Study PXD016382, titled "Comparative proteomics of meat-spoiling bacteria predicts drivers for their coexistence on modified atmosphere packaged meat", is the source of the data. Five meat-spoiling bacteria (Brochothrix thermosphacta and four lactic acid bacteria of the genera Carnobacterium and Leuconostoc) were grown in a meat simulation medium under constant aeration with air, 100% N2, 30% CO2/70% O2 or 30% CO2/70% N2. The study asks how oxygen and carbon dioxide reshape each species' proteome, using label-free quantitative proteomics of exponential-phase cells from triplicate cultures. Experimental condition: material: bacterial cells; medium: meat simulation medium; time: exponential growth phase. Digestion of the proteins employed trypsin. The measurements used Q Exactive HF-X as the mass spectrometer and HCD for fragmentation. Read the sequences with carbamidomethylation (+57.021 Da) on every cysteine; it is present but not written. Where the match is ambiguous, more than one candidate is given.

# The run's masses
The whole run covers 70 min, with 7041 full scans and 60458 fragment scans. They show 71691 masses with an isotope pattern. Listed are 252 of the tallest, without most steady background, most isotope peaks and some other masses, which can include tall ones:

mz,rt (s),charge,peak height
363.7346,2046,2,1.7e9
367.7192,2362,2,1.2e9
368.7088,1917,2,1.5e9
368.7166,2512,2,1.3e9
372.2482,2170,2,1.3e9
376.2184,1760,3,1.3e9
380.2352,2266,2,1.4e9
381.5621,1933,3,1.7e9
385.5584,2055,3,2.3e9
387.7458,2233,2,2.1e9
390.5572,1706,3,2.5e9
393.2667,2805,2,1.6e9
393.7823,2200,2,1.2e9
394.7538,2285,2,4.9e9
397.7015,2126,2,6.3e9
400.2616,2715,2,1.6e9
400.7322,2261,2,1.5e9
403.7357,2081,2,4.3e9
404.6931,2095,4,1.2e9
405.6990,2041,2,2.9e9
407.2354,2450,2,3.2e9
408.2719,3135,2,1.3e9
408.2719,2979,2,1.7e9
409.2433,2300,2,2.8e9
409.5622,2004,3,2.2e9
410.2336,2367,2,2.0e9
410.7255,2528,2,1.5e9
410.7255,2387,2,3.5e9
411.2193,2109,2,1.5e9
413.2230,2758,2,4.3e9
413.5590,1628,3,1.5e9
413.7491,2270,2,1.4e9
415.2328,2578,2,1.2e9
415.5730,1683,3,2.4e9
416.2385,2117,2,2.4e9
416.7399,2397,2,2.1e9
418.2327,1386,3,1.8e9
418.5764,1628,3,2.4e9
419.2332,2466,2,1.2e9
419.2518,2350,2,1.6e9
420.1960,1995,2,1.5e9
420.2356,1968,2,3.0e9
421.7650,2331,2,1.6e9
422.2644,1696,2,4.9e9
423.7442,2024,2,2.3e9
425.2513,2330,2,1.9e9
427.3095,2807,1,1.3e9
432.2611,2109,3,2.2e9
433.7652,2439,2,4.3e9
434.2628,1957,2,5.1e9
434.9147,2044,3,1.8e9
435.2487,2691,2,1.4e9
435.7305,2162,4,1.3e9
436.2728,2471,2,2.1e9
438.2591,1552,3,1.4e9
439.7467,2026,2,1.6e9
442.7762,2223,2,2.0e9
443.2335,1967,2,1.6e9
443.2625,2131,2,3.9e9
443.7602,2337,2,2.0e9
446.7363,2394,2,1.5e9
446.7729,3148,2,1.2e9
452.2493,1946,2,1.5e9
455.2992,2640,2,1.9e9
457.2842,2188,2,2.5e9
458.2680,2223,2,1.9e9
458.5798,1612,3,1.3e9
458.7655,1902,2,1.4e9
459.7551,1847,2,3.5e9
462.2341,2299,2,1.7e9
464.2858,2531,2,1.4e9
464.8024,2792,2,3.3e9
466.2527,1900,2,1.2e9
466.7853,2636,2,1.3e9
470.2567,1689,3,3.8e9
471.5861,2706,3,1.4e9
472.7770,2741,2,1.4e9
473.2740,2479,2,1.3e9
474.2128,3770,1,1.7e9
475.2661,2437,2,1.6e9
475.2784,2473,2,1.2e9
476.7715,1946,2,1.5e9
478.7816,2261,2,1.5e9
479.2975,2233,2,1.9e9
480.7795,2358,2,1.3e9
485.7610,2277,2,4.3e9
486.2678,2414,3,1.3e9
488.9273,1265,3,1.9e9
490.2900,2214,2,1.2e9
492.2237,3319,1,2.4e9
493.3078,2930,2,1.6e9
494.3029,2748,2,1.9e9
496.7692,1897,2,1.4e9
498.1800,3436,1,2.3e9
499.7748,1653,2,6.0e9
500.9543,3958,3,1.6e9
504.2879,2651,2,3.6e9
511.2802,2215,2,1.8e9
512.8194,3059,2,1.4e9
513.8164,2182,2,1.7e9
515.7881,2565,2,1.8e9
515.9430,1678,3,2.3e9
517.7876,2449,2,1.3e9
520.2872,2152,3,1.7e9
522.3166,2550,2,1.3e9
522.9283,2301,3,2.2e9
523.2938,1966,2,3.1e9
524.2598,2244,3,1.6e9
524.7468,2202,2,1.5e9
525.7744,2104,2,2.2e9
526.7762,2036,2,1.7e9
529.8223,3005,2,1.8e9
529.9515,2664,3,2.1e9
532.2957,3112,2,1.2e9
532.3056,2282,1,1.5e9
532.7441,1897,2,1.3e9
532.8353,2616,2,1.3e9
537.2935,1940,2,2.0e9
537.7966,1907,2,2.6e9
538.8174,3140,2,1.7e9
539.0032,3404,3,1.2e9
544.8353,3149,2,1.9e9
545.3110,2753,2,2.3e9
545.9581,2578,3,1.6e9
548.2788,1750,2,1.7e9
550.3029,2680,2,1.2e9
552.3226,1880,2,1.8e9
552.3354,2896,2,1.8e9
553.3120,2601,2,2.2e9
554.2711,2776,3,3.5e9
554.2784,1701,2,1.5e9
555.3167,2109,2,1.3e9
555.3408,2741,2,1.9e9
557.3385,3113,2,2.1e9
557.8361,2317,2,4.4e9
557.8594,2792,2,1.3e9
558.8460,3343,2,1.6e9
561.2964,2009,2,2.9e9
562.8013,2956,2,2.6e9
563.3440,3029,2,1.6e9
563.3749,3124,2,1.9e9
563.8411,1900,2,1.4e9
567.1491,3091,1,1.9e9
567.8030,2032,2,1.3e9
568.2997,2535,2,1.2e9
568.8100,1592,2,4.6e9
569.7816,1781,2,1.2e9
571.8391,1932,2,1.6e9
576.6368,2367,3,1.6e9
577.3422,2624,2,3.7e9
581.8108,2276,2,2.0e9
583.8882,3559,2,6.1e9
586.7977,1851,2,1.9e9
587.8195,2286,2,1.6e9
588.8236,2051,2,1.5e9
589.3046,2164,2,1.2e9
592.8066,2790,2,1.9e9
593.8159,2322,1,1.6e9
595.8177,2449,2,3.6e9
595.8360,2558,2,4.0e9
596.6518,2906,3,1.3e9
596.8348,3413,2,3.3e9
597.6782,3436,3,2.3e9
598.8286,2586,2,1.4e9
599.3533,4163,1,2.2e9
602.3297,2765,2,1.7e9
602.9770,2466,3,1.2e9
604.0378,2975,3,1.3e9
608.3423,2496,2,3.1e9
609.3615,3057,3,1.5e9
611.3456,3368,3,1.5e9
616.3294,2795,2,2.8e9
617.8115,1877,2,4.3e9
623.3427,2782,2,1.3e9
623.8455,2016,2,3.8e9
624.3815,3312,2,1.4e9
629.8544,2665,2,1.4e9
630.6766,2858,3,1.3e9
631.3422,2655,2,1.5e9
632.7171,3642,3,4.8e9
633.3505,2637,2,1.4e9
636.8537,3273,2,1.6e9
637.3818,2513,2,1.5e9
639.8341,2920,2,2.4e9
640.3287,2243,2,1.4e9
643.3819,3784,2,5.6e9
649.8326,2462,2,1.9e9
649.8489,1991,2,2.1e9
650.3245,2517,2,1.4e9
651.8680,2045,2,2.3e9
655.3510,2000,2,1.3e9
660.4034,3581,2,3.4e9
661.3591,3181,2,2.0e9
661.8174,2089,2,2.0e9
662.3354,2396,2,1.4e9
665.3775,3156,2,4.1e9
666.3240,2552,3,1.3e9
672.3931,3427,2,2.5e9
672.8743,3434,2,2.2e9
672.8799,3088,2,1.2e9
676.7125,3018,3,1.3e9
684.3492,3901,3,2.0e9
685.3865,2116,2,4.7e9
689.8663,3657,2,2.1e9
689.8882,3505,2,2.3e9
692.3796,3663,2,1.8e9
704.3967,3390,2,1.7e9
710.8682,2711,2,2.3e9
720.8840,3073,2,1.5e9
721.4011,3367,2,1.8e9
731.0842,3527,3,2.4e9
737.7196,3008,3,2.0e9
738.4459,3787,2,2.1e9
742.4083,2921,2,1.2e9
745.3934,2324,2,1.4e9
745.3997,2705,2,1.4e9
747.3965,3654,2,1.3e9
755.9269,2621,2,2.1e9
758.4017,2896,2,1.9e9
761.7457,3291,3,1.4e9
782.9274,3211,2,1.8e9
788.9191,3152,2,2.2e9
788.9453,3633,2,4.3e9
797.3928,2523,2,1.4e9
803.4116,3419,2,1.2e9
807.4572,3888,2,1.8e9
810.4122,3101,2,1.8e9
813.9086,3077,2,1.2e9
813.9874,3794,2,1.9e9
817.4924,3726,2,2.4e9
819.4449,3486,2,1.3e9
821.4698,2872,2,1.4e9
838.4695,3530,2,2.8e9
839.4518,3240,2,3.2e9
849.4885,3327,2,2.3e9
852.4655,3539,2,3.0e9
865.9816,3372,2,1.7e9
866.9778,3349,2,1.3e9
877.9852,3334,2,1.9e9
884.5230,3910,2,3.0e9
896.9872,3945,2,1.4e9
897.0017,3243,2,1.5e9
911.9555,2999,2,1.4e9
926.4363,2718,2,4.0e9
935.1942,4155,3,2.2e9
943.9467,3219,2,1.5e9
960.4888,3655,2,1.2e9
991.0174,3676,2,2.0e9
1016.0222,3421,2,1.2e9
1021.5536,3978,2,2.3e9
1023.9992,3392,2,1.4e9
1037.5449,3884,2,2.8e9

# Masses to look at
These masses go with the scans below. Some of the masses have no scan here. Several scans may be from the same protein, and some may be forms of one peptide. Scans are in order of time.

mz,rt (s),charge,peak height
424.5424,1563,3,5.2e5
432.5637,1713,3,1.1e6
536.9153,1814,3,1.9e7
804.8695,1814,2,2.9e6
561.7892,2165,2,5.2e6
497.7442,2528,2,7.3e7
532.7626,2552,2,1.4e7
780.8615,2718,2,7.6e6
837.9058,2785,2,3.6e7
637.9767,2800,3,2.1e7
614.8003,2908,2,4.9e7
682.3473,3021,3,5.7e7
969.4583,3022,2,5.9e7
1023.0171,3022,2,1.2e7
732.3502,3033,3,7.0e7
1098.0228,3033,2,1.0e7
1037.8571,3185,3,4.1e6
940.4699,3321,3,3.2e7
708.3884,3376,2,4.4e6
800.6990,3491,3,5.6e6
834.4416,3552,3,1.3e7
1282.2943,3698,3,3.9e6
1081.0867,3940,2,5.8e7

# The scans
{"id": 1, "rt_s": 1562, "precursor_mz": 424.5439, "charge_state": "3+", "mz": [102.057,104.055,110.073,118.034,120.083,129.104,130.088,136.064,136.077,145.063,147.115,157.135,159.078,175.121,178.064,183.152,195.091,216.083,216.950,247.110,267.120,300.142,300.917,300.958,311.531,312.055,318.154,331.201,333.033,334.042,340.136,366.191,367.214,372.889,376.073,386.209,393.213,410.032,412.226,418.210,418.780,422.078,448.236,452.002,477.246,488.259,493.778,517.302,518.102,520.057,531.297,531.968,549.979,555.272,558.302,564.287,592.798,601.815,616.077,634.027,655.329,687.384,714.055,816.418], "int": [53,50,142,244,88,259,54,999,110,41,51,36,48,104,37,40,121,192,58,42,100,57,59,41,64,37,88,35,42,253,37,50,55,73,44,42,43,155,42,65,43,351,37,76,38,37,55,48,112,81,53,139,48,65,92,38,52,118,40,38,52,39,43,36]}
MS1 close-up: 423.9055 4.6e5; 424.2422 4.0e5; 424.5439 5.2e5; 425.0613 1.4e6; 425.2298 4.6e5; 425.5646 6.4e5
Top hit: SGSSHEGVLNER
Match probability: 90%
Source protein: Isoleucine--tRNA ligase (ileS, A0A1D2JR27)
Fragment ions: immonium E (102.057) | immonium H (110.073) | b2+ (145.063) | y1+ (175.121) | y3+ (418.210) | y8++ (477.246) | y4+ (531.297) | y10-H2O++ (555.272) | y10++ (564.287) | y11++ (592.798) | y6+ (687.384) | y7+ (816.418)

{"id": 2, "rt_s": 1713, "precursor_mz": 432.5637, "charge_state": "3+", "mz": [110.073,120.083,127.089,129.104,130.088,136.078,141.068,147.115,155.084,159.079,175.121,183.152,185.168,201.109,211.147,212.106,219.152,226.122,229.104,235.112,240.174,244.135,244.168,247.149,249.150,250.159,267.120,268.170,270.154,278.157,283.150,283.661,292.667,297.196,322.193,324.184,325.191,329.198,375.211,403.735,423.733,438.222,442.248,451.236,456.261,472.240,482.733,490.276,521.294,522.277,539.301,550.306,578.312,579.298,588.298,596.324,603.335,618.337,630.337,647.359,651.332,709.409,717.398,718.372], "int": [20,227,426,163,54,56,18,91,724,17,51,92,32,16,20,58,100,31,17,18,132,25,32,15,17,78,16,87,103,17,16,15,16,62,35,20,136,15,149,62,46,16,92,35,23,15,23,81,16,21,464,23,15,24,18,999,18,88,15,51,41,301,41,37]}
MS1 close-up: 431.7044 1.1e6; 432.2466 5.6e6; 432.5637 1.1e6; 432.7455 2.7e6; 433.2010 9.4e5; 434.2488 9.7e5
Top hit: RKEM(+15.99)SPVEFR with an M+1 precursor
Match probability: 55%
Source protein: Isoleucine--tRNA ligase (ileS, A0A1D2JR27), if the peptide is right
Fragment ions: immonium F (120.083) | y1+ (175.121) | y3++ (226.122) | y2+ (322.193) | y5++ (324.184) | y3+ (451.236) | y4+ (550.306) | y5-NH3+ (630.337) | y5+ (647.359)

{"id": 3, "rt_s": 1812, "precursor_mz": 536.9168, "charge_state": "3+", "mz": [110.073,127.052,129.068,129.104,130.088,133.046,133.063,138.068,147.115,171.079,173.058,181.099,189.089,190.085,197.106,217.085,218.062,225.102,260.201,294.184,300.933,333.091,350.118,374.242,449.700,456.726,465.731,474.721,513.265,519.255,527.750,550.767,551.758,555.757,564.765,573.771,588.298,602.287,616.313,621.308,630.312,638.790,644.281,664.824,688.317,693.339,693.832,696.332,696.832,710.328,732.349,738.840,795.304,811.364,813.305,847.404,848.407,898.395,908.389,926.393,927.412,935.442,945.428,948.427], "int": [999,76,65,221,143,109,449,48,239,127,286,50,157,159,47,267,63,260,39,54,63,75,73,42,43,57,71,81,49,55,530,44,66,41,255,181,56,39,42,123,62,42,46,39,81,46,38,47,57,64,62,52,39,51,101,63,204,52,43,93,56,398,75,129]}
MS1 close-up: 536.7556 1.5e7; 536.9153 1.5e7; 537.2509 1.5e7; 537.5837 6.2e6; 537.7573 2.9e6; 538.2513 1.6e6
Top hit: TDVGTHAEHPTLCGN
Match probability: 99%
Source protein: Isoleucine--tRNA ligase (ileS, A0A1D2JR27)
Fragment ions: immonium H (110.073) | immonium C(cam) (133.046) | y1+ (133.063) | y2-NH3+ (173.058) | a2+ (189.089) | y2+ (190.085) | b2+ (217.085) | int. CG (218.062) | y3-NH3+ (333.091) | y3+ (350.118) | b9++ (474.721) | b11-H2O++ (564.765) | b11++ (573.771) | b12-H2O++ (621.308) | b12++ (630.312) | y6-NH3+ (644.281) | y13-NH3++ (688.317) | y13++ (696.832) | b13++ (710.328) | b14++ (738.840) | b8+ (811.364) | y8+ (927.412) | b9+ (948.427)

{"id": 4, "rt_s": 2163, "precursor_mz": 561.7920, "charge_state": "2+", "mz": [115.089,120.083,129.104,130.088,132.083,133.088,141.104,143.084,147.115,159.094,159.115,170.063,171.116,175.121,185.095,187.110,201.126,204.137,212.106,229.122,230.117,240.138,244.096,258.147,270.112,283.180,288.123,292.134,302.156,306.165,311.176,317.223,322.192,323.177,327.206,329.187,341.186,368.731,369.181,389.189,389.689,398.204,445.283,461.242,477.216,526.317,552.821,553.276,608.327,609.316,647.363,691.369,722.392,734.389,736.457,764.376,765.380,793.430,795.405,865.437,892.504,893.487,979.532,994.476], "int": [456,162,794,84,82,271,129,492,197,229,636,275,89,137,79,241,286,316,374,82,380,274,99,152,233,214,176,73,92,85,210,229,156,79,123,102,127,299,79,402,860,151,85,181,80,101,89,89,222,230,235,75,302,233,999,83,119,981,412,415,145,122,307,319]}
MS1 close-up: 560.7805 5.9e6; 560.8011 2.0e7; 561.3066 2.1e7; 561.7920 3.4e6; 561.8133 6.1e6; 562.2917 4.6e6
Top hit: KEMSPVEFR
Match probability: 99%
Source protein: Isoleucine--tRNA ligase (ileS, A0A1D2JR27)
Fragment ions: immonium F (120.083) | y1+ (175.121) | b2-H2O+ (240.138) | b2+ (258.147) | y2+ (322.192) | b3+ (389.189) | p-NH3++ (553.276) | y5+ (647.363) | y6+ (734.389) | y7+ (865.437) | y8+ (994.476)

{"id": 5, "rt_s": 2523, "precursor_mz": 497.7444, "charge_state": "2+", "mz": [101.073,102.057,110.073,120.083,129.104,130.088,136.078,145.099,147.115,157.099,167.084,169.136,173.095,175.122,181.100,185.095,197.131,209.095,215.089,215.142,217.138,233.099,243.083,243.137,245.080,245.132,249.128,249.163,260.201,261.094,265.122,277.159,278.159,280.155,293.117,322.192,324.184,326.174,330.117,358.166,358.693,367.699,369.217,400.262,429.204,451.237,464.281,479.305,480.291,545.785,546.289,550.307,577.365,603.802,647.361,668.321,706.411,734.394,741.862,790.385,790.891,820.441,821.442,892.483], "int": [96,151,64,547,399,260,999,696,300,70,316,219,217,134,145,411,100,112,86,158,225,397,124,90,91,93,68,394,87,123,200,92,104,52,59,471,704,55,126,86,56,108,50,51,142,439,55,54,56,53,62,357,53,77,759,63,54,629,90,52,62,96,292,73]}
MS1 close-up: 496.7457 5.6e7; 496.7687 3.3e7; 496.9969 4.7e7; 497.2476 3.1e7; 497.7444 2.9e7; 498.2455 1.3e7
Against scan 4, the neutral mass is about 128.10 Da lighter. Shared peaks include scan 4's y1+, y2+, y5+ and y6+. Shifted by that mass: scan 4's b3+ to 261.094 (b2+ here).
Top hit: EMSPVEFR
Match probability: 99%
Source protein: Isoleucine--tRNA ligase (ileS, A0A1D2JR27)
Fragment ions: a1+ (102.057) | immonium F (120.083) | y1+ (175.122) | a2+ (233.099) | b2-H2O+ (243.083) | b2+ (261.094) | y2+ (322.192) | y5++ (324.184) | int. PVE (326.174) | b3-H2O+ (330.117) | y6-H2O++ (358.693) | y6++ (367.699) | y3+ (451.237) | y4+ (550.307) | y5+ (647.361) | y6+ (734.394)

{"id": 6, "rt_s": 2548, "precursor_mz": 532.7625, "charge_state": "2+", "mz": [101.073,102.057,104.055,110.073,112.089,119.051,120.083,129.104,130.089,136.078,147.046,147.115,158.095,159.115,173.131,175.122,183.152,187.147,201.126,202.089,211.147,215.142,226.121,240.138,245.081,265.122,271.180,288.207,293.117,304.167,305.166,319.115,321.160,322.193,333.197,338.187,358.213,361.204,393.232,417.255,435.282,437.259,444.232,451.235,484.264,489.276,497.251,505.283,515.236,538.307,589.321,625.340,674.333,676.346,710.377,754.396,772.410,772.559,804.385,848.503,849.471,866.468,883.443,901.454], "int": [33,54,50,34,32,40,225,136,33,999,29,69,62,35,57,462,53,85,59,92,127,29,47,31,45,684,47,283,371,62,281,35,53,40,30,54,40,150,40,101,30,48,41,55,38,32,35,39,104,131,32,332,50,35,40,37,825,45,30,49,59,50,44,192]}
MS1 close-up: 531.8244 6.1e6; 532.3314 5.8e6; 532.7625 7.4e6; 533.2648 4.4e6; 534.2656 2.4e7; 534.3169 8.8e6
Top hit: YEFSTVYR
Match probability: 99%
Source protein: Isoleucine--tRNA ligase (ileS, A0A1D2JR27)
Fragment ions: immonium E (102.057) | immonium R-NH3 (112.089) | immonium F (120.083) | immonium Y (136.078) | y1-NH3+ (158.095) | int. TV-CO (173.131) | y1+ (175.122) | int. TV (201.126) | a2+ (265.122) | b2+ (293.117) | y5-H2O++ (304.167) | y2-NH3+ (321.160) | y2+ (338.187) | y3+ (437.259) | y7++ (451.235) | y4+ (538.307) | y5+ (625.340) | y6-H2O+ (754.396) | y6+ (772.410) | y7-H2O+ (883.443) | y7+ (901.454)

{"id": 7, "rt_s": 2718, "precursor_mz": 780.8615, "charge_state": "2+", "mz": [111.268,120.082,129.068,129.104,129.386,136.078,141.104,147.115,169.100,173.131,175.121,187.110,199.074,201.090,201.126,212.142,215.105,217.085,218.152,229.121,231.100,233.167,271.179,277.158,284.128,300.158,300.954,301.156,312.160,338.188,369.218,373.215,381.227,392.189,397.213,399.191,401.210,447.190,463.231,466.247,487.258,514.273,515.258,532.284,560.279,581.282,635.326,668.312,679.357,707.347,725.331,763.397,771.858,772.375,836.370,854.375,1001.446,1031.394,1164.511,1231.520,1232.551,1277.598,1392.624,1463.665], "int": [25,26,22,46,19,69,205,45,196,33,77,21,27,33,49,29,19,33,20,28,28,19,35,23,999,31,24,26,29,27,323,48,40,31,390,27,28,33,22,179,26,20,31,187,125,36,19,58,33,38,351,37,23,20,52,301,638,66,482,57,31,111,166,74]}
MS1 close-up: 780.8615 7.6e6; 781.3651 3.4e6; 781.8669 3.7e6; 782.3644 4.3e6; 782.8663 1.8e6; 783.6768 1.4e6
Top hit: PADLYFEGSDQYR
Match probability: 99%
Source protein: Isoleucine--tRNA ligase (ileS, A0A1D2JR27)
Fragment ions: immonium F (120.082) | immonium Y (136.078) | a2+ (141.104) | b2+ (169.100) | y1+ (175.121) | int. DL-CO (201.126) | int. DL (229.121) | int. LY (277.158) | b3+ (284.128) | int. ADL (300.158) | y2+ (338.188) | a4+ (369.218) | int. DLY (392.189) | b4+ (397.213) | y3+ (466.247) | a5+ (532.284) | b5+ (560.279) | y5+ (668.312) | a6+ (679.357) | b6+ (707.347) | y6+ (725.331) | p-H2O++ (771.858) | y7-H2O+ (836.370) | y7+ (854.375) | y8+ (1001.446) | y9+ (1164.511) | y10+ (1277.598) | y11+ (1392.624) | y12+ (1463.665)

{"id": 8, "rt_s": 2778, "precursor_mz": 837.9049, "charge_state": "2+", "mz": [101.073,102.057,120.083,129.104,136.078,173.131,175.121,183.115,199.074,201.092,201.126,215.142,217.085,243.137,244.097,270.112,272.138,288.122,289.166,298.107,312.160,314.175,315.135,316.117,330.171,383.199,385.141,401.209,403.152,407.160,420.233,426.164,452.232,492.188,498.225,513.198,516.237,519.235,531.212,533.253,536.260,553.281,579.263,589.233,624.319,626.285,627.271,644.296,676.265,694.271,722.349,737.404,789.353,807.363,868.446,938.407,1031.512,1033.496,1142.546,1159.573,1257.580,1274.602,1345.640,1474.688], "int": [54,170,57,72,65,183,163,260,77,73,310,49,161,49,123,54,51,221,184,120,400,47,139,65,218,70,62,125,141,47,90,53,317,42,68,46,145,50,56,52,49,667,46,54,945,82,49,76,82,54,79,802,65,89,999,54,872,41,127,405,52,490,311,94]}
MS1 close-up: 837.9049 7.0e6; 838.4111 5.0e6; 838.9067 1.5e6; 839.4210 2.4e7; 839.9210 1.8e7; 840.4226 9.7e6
Top hit: LSEADQYMLATYNR
Match probability: 99%
Source protein: Isoleucine--tRNA ligase (ileS, A0A1D2JR27)
Fragment ions: immonium Q (101.073) | immonium E (102.057) | immonium Y (136.078) | a2+ (173.131) | y1+ (175.121) | b2-H2O+ (183.115) | int. SE-H2O (199.074) | b2+ (201.126) | int. SE (217.085) | int. DQ (244.097) | int. SEA-H2O (270.112) | y2-NH3+ (272.138) | int. SEA (288.122) | y2+ (289.166) | int. EAD-H2O (298.107) | b3-H2O+ (312.160) | int. ADQ (315.135) | int. EAD (316.117) | b3+ (330.171) | b4-H2O+ (383.199) | b4+ (401.209) | int. SEAD (403.152) | int. DQY (407.160) | y3+ (452.232) | b5-H2O+ (498.225) | b5+ (516.237) | int. QYML (536.260) | y4+ (553.281) | y5+ (624.319) | b6-H2O+ (626.285) | b6-NH3+ (627.271) | b6+ (644.296) | y6+ (737.404) | b7-H2O+ (789.353) | b7+ (807.363) | y7+ (868.446) | b8+ (938.407) | y8+ (1031.512) | y9-NH3+ (1142.546) | y9+ (1159.573) | y10-NH3+ (1257.580) | y10+ (1274.602) | y11+ (1345.640) | y12+ (1474.688)

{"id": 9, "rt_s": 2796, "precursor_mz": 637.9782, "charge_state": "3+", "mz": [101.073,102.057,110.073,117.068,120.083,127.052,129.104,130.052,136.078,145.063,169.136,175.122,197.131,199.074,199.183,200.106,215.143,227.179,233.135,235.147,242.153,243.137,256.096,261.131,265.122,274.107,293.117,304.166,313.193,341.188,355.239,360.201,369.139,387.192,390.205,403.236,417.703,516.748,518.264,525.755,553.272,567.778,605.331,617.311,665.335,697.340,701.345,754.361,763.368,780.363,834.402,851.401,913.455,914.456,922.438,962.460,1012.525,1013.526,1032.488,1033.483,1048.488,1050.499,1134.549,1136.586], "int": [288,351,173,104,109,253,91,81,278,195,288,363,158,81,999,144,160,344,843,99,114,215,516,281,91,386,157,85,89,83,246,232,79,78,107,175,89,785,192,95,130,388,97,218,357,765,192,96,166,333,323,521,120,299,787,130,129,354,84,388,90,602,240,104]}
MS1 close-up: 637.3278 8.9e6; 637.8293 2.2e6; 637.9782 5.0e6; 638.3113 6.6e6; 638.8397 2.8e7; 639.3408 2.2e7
Top hit: GSELEYVTAQHPFYDR
Match probability: 99%
Source protein: Isoleucine--tRNA ligase (ileS, A0A1D2JR27)
Fragment ions: immonium Q (101.073) | immonium E (102.057) | immonium H (110.073) | a2+ (117.068) | immonium F (120.083) | b2-H2O+ (127.052) | immonium Y (136.078) | b2+ (145.063) | y1+ (175.122) | b3-H2O+ (256.096) | b3+ (274.107) | b4+ (387.192) | y6++ (417.703) | y9++ (567.778) | y10++ (617.311) | y5+ (697.340) | y12-H2O++ (754.361) | y12++ (763.368) | y6+ (834.402) | y7+ (962.460) | y9+ (1134.549)
Probable second peptide in the scan: M(+15.99)IVNVFYNEK, 2+, precursor 636.83. Ions: b2+ (261.131) | b3+ (360.201) | y3+ (390.205) | y4+ (553.272) | y7+ (913.455) | y8+ (1012.525)

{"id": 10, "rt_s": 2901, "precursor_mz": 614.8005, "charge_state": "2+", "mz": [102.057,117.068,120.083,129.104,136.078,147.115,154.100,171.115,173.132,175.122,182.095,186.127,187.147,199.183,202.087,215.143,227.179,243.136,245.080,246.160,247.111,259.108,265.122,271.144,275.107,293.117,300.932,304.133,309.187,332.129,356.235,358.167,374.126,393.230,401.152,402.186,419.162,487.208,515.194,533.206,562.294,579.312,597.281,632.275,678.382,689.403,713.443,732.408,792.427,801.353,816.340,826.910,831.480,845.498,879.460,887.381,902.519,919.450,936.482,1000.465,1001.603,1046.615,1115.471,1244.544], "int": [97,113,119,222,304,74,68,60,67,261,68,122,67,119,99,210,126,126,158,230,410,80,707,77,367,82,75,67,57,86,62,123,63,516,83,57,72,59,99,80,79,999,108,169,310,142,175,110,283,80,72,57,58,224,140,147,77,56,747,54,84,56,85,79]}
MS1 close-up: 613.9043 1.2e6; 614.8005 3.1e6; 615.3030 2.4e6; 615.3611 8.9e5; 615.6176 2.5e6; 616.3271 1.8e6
Top hit: EYGSNVWFAR
Match probability: 99%
Source protein: Isoleucine--tRNA ligase (ileS, A0A1D2JR27)
Fragment ions: a1+ (102.057) | immonium F (120.083) | immonium Y (136.078) | y1+ (175.122) | int. SN (202.087) | y2+ (246.160) | int. GSN (259.108) | a2+ (265.122) | b2-H2O+ (275.107) | b2+ (293.117) | b3-H2O+ (332.129) | y3+ (393.230) | b4-H2O+ (419.162) | b5-H2O+ (533.206) | y4+ (579.312) | b6-H2O+ (632.275) | y5+ (678.382) | y6+ (792.427) | y7+ (879.460) | y8-NH3+ (919.450) | y8+ (936.482)

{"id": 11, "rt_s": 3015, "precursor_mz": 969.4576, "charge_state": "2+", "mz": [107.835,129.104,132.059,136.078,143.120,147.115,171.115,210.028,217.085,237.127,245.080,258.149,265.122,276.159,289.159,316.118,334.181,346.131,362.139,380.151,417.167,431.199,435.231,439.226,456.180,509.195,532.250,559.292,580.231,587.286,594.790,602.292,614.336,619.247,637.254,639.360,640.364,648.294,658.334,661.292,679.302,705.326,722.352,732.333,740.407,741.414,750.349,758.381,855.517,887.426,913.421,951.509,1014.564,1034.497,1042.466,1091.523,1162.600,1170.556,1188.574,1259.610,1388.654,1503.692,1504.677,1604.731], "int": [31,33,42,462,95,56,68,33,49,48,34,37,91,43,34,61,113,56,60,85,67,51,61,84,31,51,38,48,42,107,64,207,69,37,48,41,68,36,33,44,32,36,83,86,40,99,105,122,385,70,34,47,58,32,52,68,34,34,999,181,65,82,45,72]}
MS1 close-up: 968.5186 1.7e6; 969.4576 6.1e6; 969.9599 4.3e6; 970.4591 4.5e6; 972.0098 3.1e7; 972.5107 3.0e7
Top hit: GIYTDEAPGFEGVYYEK
Match probability: 99%
Source protein: Isoleucine--tRNA ligase (ileS, A0A1D2JR27)
Fragment ions: y1-H2O+ (129.104) | immonium Y (136.078) | a2+ (143.120) | y1+ (147.115) | b2+ (171.115) | int. TD (217.085) | int. YT-CO (237.127) | int. DE (245.080) | y2-H2O+ (258.149) | int. YT (265.122) | y2+ (276.159) | int. DEA (316.118) | b3+ (334.181) | int. TDE (346.131) | int. YTD-H2O (362.139) | int. YTD (380.151) | int. TDEA (417.167) | int. PGFE (431.199) | b4+ (435.231) | y3+ (439.226) | int. YYE (456.180) | int. YTDE (509.195) | b5-H2O+ (532.250) | y10++ (594.790) | y4+ (602.292) | b6-H2O+ (661.292) | b6+ (679.302) | b7-H2O+ (732.333) | b7+ (750.349) | y6+ (758.381) | y7+ (887.426) | y8+ (1034.497) | y9+ (1091.523) | y10-H2O+ (1170.556) | y10+ (1188.574) | y11+ (1259.610) | y12+ (1388.654) | y13+ (1503.692) | y14+ (1604.731)

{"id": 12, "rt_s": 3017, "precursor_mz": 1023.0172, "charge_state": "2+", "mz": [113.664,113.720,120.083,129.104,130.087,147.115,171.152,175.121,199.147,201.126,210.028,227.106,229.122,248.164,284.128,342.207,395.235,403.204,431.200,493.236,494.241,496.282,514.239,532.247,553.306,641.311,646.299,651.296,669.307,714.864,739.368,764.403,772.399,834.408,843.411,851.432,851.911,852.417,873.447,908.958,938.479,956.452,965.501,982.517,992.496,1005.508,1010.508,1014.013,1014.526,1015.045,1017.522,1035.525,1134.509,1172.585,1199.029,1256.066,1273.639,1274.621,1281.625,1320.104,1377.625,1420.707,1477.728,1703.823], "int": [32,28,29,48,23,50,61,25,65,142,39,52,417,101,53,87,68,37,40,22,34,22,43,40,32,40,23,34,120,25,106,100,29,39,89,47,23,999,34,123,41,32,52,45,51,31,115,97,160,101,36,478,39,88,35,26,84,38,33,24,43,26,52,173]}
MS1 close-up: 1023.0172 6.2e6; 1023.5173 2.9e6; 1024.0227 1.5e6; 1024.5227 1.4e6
Top hit: DLLPEGFTHPSSPNGTFTK
Match probability: 99%
Source protein: Isoleucine--tRNA ligase (ileS, A0A1D2JR27)
Fragment ions: immonium F (120.083) | y1-H2O+ (129.104) | y1-NH3+ (130.087) | y1+ (147.115) | a2+ (201.126) | int. PE (227.106) | b2+ (229.122) | y2+ (248.164) | int. PEG (284.128) | b3+ (342.207) | y3+ (395.235) | int. PEGF (431.200) | y4+ (496.282) | int. PEGFT (532.247) | y5+ (553.306) | int. PEGFTH (669.307) | y14++ (739.368) | y7+ (764.403) | b7+ (772.399) | y8-NH3+ (834.408) | y16-H2O++ (843.411) | y8+ (851.432) | y16++ (852.417) | b8+ (873.447) | y17++ (908.958) | y9+ (938.479) | y18++ (965.501) | a9+ (982.517) | b9-H2O+ (992.496) | b9+ (1010.508) | p-H2O++ (1014.013) | y10-H2O+ (1017.522) | y10+ (1035.525) | y11+ (1172.585) | y12+ (1273.639) | b12+ (1281.625) | y13+ (1420.707) | y14+ (1477.728) | y16+ (1703.823)

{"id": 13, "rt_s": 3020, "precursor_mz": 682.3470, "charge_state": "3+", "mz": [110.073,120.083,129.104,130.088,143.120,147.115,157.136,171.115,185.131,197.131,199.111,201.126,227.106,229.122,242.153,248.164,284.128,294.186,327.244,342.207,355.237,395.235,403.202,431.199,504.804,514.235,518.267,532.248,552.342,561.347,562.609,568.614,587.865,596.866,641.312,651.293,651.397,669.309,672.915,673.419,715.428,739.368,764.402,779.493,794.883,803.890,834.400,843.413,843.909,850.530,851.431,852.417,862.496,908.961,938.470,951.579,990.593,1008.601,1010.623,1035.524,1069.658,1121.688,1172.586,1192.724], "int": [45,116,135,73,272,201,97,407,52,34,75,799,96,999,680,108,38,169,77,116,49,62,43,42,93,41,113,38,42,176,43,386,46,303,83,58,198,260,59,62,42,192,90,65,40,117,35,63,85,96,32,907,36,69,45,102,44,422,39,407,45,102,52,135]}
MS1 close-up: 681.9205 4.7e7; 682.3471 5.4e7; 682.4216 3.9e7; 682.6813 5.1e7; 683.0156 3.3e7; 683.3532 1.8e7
The same neutral mass as scan 12, at another charge and at about the same time. Shared peaks include scan 12's y7+, y8+, y9+, y10+, y11+, y14++, y16++ and y17++.
Top hit: DLLPEGFTHPSSPNGTFTK
Match probability: 99%
Source protein: Isoleucine--tRNA ligase (ileS, A0A1D2JR27)
Fragment ions: immonium H (110.073) | immonium F (120.083) | y1-H2O+ (129.104) | y1-NH3+ (130.088) | y1+ (147.115) | int. PE-CO (199.111) | a2+ (201.126) | int. PE (227.106) | b2+ (229.122) | y2+ (248.164) | int. PEG (284.128) | b3+ (342.207) | y3+ (395.235) | int. PEGF (431.199) | y10++ (518.267) | int. PEGFT (532.248) | y16+++ (568.614) | b12++ (641.312) | int. PEGFTH (669.309) | y14++ (739.368) | y7+ (764.402) | y15-H2O++ (794.883) | y15++ (803.890) | y16-H2O++ (843.413) | y16-NH3++ (843.909) | y8+ (851.431) | y16++ (852.417) | y17++ (908.961) | y9+ (938.470) | y10+ (1035.524) | y11+ (1172.586)
Probable second peptide in the scan: AVALGTAKPFLFK, 2+, precursor 681.92. Ions: b2+ (171.115) | b3+ (242.153) | y2+ (294.186) | b4+ (355.237) | y5+ (651.397) | y6+ (779.493) | y7+ (850.530) | y8+ (951.579) | y9+ (1008.601) | b11+ (1069.658) | y10+ (1121.688) | y11+ (1192.724)

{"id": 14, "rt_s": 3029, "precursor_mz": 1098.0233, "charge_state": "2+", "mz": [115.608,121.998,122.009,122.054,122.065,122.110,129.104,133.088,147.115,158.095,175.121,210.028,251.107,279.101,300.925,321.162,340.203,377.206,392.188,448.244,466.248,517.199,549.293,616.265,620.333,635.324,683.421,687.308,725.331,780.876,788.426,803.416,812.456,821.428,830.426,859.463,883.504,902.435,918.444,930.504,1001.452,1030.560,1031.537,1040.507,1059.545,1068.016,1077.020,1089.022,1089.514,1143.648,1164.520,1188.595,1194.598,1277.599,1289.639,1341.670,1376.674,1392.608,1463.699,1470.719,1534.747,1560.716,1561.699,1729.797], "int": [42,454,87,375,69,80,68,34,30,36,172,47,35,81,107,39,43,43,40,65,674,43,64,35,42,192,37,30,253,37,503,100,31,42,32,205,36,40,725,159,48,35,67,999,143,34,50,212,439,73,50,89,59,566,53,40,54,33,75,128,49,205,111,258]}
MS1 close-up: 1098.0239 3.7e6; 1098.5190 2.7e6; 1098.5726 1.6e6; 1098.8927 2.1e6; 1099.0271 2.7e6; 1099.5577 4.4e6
Against scan 7, the neutral mass is about 634.32 Da heavier. Shared peaks include that scan's y1+, y3+, y6+, y8+, y9+ and y10+. Moved by the same mass: that scan's b2+ to 803.416 (b7+ here), b3+ to 918.444 (b8+ here), b4+ to 1031.537 (b9+ here), b5+ to 1194.598 (b10+ here), b6+ to 1341.670 (b11+ here).
Top hit: DYLSRPADLYFEGSDQYR
Match probability: 99%
Source protein: Isoleucine--tRNA ligase (ileS, A0A1D2JR27)
Fragment ions: y1-NH3+ (158.095) | y1+ (175.121) | a2+ (251.107) | b2+ (279.101) | y2-NH3+ (321.162) | b3+ (392.188) | y3+ (466.248) | b5+ (635.324) | y6+ (725.331) | b7+ (803.416) | y15++ (902.435) | b8+ (918.444) | y8+ (1001.452) | b9+ (1031.537) | y17++ (1040.507) | p-H2O++ (1089.022) | p-NH3++ (1089.514) | y9+ (1164.520) | b10+ (1194.598) | y10+ (1277.599) | b11+ (1341.670) | b12+ (1470.719) | y13+ (1560.716) | b15+ (1729.797)

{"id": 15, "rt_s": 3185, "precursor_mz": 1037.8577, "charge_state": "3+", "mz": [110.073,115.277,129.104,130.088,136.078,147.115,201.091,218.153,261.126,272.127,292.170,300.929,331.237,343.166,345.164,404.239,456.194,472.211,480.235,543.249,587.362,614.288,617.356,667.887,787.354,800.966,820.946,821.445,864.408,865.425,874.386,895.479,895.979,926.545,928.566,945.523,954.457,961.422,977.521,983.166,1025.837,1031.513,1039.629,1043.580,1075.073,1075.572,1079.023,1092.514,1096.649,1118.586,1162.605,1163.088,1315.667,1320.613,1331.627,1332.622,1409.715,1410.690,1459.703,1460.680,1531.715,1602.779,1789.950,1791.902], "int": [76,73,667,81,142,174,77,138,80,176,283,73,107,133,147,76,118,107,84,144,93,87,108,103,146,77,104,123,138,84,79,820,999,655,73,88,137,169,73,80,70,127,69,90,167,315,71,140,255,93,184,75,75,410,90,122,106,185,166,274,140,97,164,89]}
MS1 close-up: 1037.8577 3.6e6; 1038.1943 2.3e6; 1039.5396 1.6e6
Top hit: YKGMSGYSSPYVPGWDTHGLPIEQQLAK with an M+2 precursor
Match probability: 99%
Source protein: Isoleucine--tRNA ligase (ileS, A0A1D2JR27)
Fragment ions: immonium H (110.073) | y1-H2O+ (129.104) | y1-NH3+ (130.088) | immonium Y (136.078) | y1+ (147.115) | y2+ (218.153) | int. PY (261.126) | int. SSP (272.127) | b2+ (292.170) | y3+ (331.237) | int. PGWD (456.194) | b9-H2O++ (472.211) | b4+ (480.235) | y5+ (587.362) | y11++ (617.356) | y12++ (667.887) | b7+ (787.354) | b8+ (874.386) | y16++ (895.479) | y16++ isotope (895.979) | y8+ (926.545) | b9+ (961.422) | p-NH3+++ (1031.513) | y9+ (1039.629) | y19++ (1075.073) | y19++ isotope (1075.572) | b20++ (1092.514) | y10+ (1096.649) | y20++ (1118.586) | y24++ (1315.667) | b12+ (1320.613) | y16+ (1789.950)

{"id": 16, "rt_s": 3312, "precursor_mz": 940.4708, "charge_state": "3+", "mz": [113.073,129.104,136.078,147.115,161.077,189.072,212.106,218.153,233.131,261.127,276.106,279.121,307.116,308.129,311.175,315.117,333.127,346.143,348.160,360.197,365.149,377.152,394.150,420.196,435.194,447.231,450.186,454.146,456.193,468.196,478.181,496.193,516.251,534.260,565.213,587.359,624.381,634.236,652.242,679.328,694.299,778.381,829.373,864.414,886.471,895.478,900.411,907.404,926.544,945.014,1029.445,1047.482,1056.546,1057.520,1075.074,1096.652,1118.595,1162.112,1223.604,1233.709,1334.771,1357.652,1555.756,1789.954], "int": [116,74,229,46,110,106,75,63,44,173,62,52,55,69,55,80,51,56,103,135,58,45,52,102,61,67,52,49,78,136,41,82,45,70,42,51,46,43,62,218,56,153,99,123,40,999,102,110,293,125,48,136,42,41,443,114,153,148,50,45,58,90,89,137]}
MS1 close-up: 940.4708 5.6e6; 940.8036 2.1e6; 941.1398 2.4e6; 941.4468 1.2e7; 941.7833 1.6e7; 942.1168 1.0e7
Top hit: GMSGYSSPYVPGWDTHGLPIEQQLAK with an M+1 precursor
Match probability: 99%
Source protein: Isoleucine--tRNA ligase (ileS, A0A1D2JR27)
Fragment ions: y1-H2O+ (129.104) | immonium Y (136.078) | y1+ (147.115) | a2+ (161.077) | b2+ (189.072) | y2+ (218.153) | int. PY-CO (233.131) | int. PY (261.127) | b3+ (276.106) | int. SGY (308.129) | b4-H2O+ (315.117) | b4+ (333.127) | int. SPY (348.160) | int. PYV (360.197) | int. YSSP (435.194) | int. SPYV (447.231) | int. PGWD (456.193) | a5+ (468.196) | b5-H2O+ (478.181) | b5+ (496.193) | b6-H2O+ (565.213) | y5+ (587.359) | y16-H2O++ (886.471) | y16++ (895.478) | y8+ (926.544) | y17++ (945.014) | b10+ (1029.445) | y19++ (1075.074) | y10+ (1096.652) | y20++ (1118.595) | y21++ (1162.112) | y11+ (1233.709) | y12+ (1334.771) | y16+ (1789.954)

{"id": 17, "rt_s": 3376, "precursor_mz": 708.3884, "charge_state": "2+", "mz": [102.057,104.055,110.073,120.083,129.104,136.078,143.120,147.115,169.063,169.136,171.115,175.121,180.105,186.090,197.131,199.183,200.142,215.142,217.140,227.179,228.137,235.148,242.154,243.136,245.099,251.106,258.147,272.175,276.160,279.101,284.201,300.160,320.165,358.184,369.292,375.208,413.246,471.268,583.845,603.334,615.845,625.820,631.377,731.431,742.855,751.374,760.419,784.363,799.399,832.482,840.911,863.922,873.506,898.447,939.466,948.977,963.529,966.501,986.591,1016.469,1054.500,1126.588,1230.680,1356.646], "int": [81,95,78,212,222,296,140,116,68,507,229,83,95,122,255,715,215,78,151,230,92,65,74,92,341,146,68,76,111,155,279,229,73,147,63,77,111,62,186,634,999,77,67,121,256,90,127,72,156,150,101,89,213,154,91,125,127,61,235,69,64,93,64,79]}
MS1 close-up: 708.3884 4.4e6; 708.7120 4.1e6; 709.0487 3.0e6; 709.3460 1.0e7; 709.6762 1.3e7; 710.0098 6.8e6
Top hit: ANPM(+15.99)IIELLEEK
Match probability: 99%
Source protein: Isoleucine--tRNA ligase (ileS, A0A1D2JR27)
Fragment ions: immonium E (102.057) | immonium M (104.055) | y1-H2O+ (129.104) | y1+ (147.115) | b2-NH3+ (169.063) | b2+ (186.090) | y2-H2O+ (258.147) | y2+ (276.160) | int. PM(+15.99)I (358.184) | int. PM(+15.99)II (471.268) | y10-CH4SO++ (583.845) | y10++ (615.845) | y5+ (631.377) | y6+ (760.419) | y7+ (873.506) | y8+ (986.591) | y10+ (1230.680)

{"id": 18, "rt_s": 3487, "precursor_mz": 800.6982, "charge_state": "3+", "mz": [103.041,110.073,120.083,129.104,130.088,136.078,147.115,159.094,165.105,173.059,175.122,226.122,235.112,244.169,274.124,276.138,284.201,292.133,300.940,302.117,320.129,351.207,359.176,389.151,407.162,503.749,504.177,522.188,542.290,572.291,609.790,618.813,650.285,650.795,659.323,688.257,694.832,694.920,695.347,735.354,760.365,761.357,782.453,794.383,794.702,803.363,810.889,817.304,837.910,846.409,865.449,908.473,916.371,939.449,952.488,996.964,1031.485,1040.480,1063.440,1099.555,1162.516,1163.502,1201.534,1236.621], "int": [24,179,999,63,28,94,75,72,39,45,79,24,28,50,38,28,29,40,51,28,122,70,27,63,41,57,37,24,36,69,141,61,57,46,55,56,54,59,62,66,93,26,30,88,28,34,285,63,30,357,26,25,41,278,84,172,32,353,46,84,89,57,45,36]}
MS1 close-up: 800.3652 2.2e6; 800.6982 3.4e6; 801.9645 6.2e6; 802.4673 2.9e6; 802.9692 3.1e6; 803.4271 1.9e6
Top hit: none found

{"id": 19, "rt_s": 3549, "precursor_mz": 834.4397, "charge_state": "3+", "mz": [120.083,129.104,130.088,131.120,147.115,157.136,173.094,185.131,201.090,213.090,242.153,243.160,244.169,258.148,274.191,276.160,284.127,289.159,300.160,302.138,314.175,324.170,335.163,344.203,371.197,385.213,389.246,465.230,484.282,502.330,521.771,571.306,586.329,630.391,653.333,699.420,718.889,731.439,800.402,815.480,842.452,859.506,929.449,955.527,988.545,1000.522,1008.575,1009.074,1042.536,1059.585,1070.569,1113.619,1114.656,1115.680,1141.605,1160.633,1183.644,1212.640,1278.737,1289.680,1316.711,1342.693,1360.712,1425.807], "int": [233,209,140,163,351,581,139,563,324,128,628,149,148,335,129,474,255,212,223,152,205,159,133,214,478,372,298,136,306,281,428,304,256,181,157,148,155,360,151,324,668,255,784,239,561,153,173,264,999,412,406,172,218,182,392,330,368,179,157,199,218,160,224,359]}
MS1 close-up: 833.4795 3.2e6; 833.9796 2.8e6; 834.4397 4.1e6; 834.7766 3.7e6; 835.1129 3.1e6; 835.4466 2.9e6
Top hit: SVHLTDFELVAETAEQTQLIEK
Match probability: 99%
Source protein: Isoleucine--tRNA ligase (ileS, A0A1D2JR27)
Fragment ions: immonium F (120.083) | y1-H2O+ (129.104) | y1-NH3+ (130.088) | y1+ (147.115) | int. TA (173.094) | int. AE (201.090) | int. QL (242.153) | y2-H2O+ (258.148) | y2+ (276.160) | int. AET-H2O (284.127) | int. VAE (300.160) | int. AET (302.138) | b3+ (324.170) | y3+ (389.246) | b8++ (465.230) | int. QLIE (484.282) | y4+ (502.330) | b9++ (521.771) | b10++ (571.306) | y5+ (630.391) | b6+ (653.333) | y6+ (731.439) | b7+ (800.402) | y15-H2O++ (842.452) | y7+ (859.506) | b8+ (929.449) | y8+ (988.545) | b9+ (1042.536) | y9+ (1059.585) | b10+ (1141.605) | y10+ (1160.633) | b11+ (1212.640) | y11+ (1289.680) | y12-H2O+ (1342.693) | y12+ (1360.712)

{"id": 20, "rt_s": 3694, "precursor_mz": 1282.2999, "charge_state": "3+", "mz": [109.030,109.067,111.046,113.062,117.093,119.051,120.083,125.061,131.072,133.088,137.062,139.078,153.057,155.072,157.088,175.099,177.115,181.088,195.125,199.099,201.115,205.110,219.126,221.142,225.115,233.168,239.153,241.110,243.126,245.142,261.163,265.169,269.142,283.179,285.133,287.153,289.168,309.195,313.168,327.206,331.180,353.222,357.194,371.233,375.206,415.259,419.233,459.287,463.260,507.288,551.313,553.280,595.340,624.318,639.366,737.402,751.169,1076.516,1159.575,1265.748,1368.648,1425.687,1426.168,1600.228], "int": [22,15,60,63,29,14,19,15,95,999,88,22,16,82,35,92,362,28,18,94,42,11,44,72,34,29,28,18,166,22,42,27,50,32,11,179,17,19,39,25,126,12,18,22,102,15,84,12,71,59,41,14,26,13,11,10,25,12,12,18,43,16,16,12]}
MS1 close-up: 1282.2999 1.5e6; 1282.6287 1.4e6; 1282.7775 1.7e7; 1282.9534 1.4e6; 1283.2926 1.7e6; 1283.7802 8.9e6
Against scan 8, this peptide measures about 2170.08 Da heavier. Recurring here: that scan's y2+, y4+, y5+, y6+ and y9+.
Top hit: FLLGNTSDFNPTTDAVAYDKLSEADQYMLATYNR
Match probability: 90%
Source protein: Isoleucine--tRNA ligase (ileS, A0A1D2JR27)
Fragment ions: immonium F (120.083) | a2+ (233.168) | b2+ (261.163) | y2+ (289.168) | y4+ (553.280) | y5+ (624.318) | y6+ (737.402) | y18++ (1076.516) | y9+ (1159.575) | y25++ (1425.687)

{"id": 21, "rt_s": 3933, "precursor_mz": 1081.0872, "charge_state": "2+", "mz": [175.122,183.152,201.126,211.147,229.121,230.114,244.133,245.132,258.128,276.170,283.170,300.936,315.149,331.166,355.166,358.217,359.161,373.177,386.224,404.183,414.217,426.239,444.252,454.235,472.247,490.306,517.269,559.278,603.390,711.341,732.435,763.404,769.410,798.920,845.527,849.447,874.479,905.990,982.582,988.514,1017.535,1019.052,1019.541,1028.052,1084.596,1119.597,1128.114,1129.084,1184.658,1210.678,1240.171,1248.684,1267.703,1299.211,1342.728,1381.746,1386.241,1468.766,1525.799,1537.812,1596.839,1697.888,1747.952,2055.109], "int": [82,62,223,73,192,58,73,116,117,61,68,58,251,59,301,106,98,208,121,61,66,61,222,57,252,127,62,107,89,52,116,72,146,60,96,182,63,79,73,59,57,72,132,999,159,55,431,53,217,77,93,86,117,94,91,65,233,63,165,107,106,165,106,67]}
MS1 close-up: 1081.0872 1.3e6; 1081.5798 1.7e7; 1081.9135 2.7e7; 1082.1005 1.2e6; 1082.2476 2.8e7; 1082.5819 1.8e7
Top hit: AWGVPLPIFYGENGDAIITK
Match probability: 90%
Source protein: Isoleucine--tRNA ligase (ileS, A0A1D2JR27)
Fragment ions: b2+ (258.128) | b3+ (315.149) | a4+ (386.224) | b4+ (414.217) | y14++ (769.410) | y16++ (874.479) | y10+ (1017.535) | y14+ (1537.812) | y16+ (1747.952)

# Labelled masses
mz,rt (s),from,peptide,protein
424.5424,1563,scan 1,SGSSHEGVLNER,ileS
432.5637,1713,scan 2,RKEM(+15.99)SPVEFR with an M+1 precursor (uncertain),"ileS, if the peptide is right"
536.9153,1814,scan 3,TDVGTHAEHPTLCGN,ileS
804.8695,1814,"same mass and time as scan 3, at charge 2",TDVGTHAEHPTLCGN,ileS
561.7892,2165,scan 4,KEMSPVEFR,ileS
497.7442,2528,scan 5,EMSPVEFR,ileS
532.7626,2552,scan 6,YEFSTVYR,ileS
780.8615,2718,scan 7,PADLYFEGSDQYR,ileS
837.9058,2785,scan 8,LSEADQYMLATYNR,ileS
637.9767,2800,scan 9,GSELEYVTAQHPFYDR,ileS
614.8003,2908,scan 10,EYGSNVWFAR,ileS
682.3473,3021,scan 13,DLLPEGFTHPSSPNGTFTK,ileS
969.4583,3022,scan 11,GIYTDEAPGFEGVYYEK,ileS
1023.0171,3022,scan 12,DLLPEGFTHPSSPNGTFTK,ileS
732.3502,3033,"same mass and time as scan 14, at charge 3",DYLSRPADLYFEGSDQYR,ileS
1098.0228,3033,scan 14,DYLSRPADLYFEGSDQYR,ileS
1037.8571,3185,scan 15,YKGMSGYSSPYVPGWDTHGLPIEQQLAK with an M+2 precursor,ileS
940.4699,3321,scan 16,GMSGYSSPYVPGWDTHGLPIEQQLAK with an M+1 precursor,ileS
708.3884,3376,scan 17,ANPM(+15.99)IIELLEEK,ileS
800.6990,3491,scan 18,unassigned,-
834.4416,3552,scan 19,SVHLTDFELVAETAEQTQLIEK,ileS
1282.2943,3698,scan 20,FLLGNTSDFNPTTDAVAYDKLSEADQYMLATYNR,ileS
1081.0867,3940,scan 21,AWGVPLPIFYGENGDAIITK,ileS

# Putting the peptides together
- Scans 1, 3, 4, 5, 6, 7, 8, 9, 10, 11, 12, 13, 14, 15, 16, 17, 19, 20 and 21: 18 peptides of Isoleucine--tRNA ligase (ileS, A0A1D2JR27). These scans cover residues 80-107, 113-121, 288-303, 351-379, 456-475, 487-496, 500-518, 529-558, 652-685, 697-704, 776-797 and 896-910 of its 926 residues. Scan 2 may belong here too.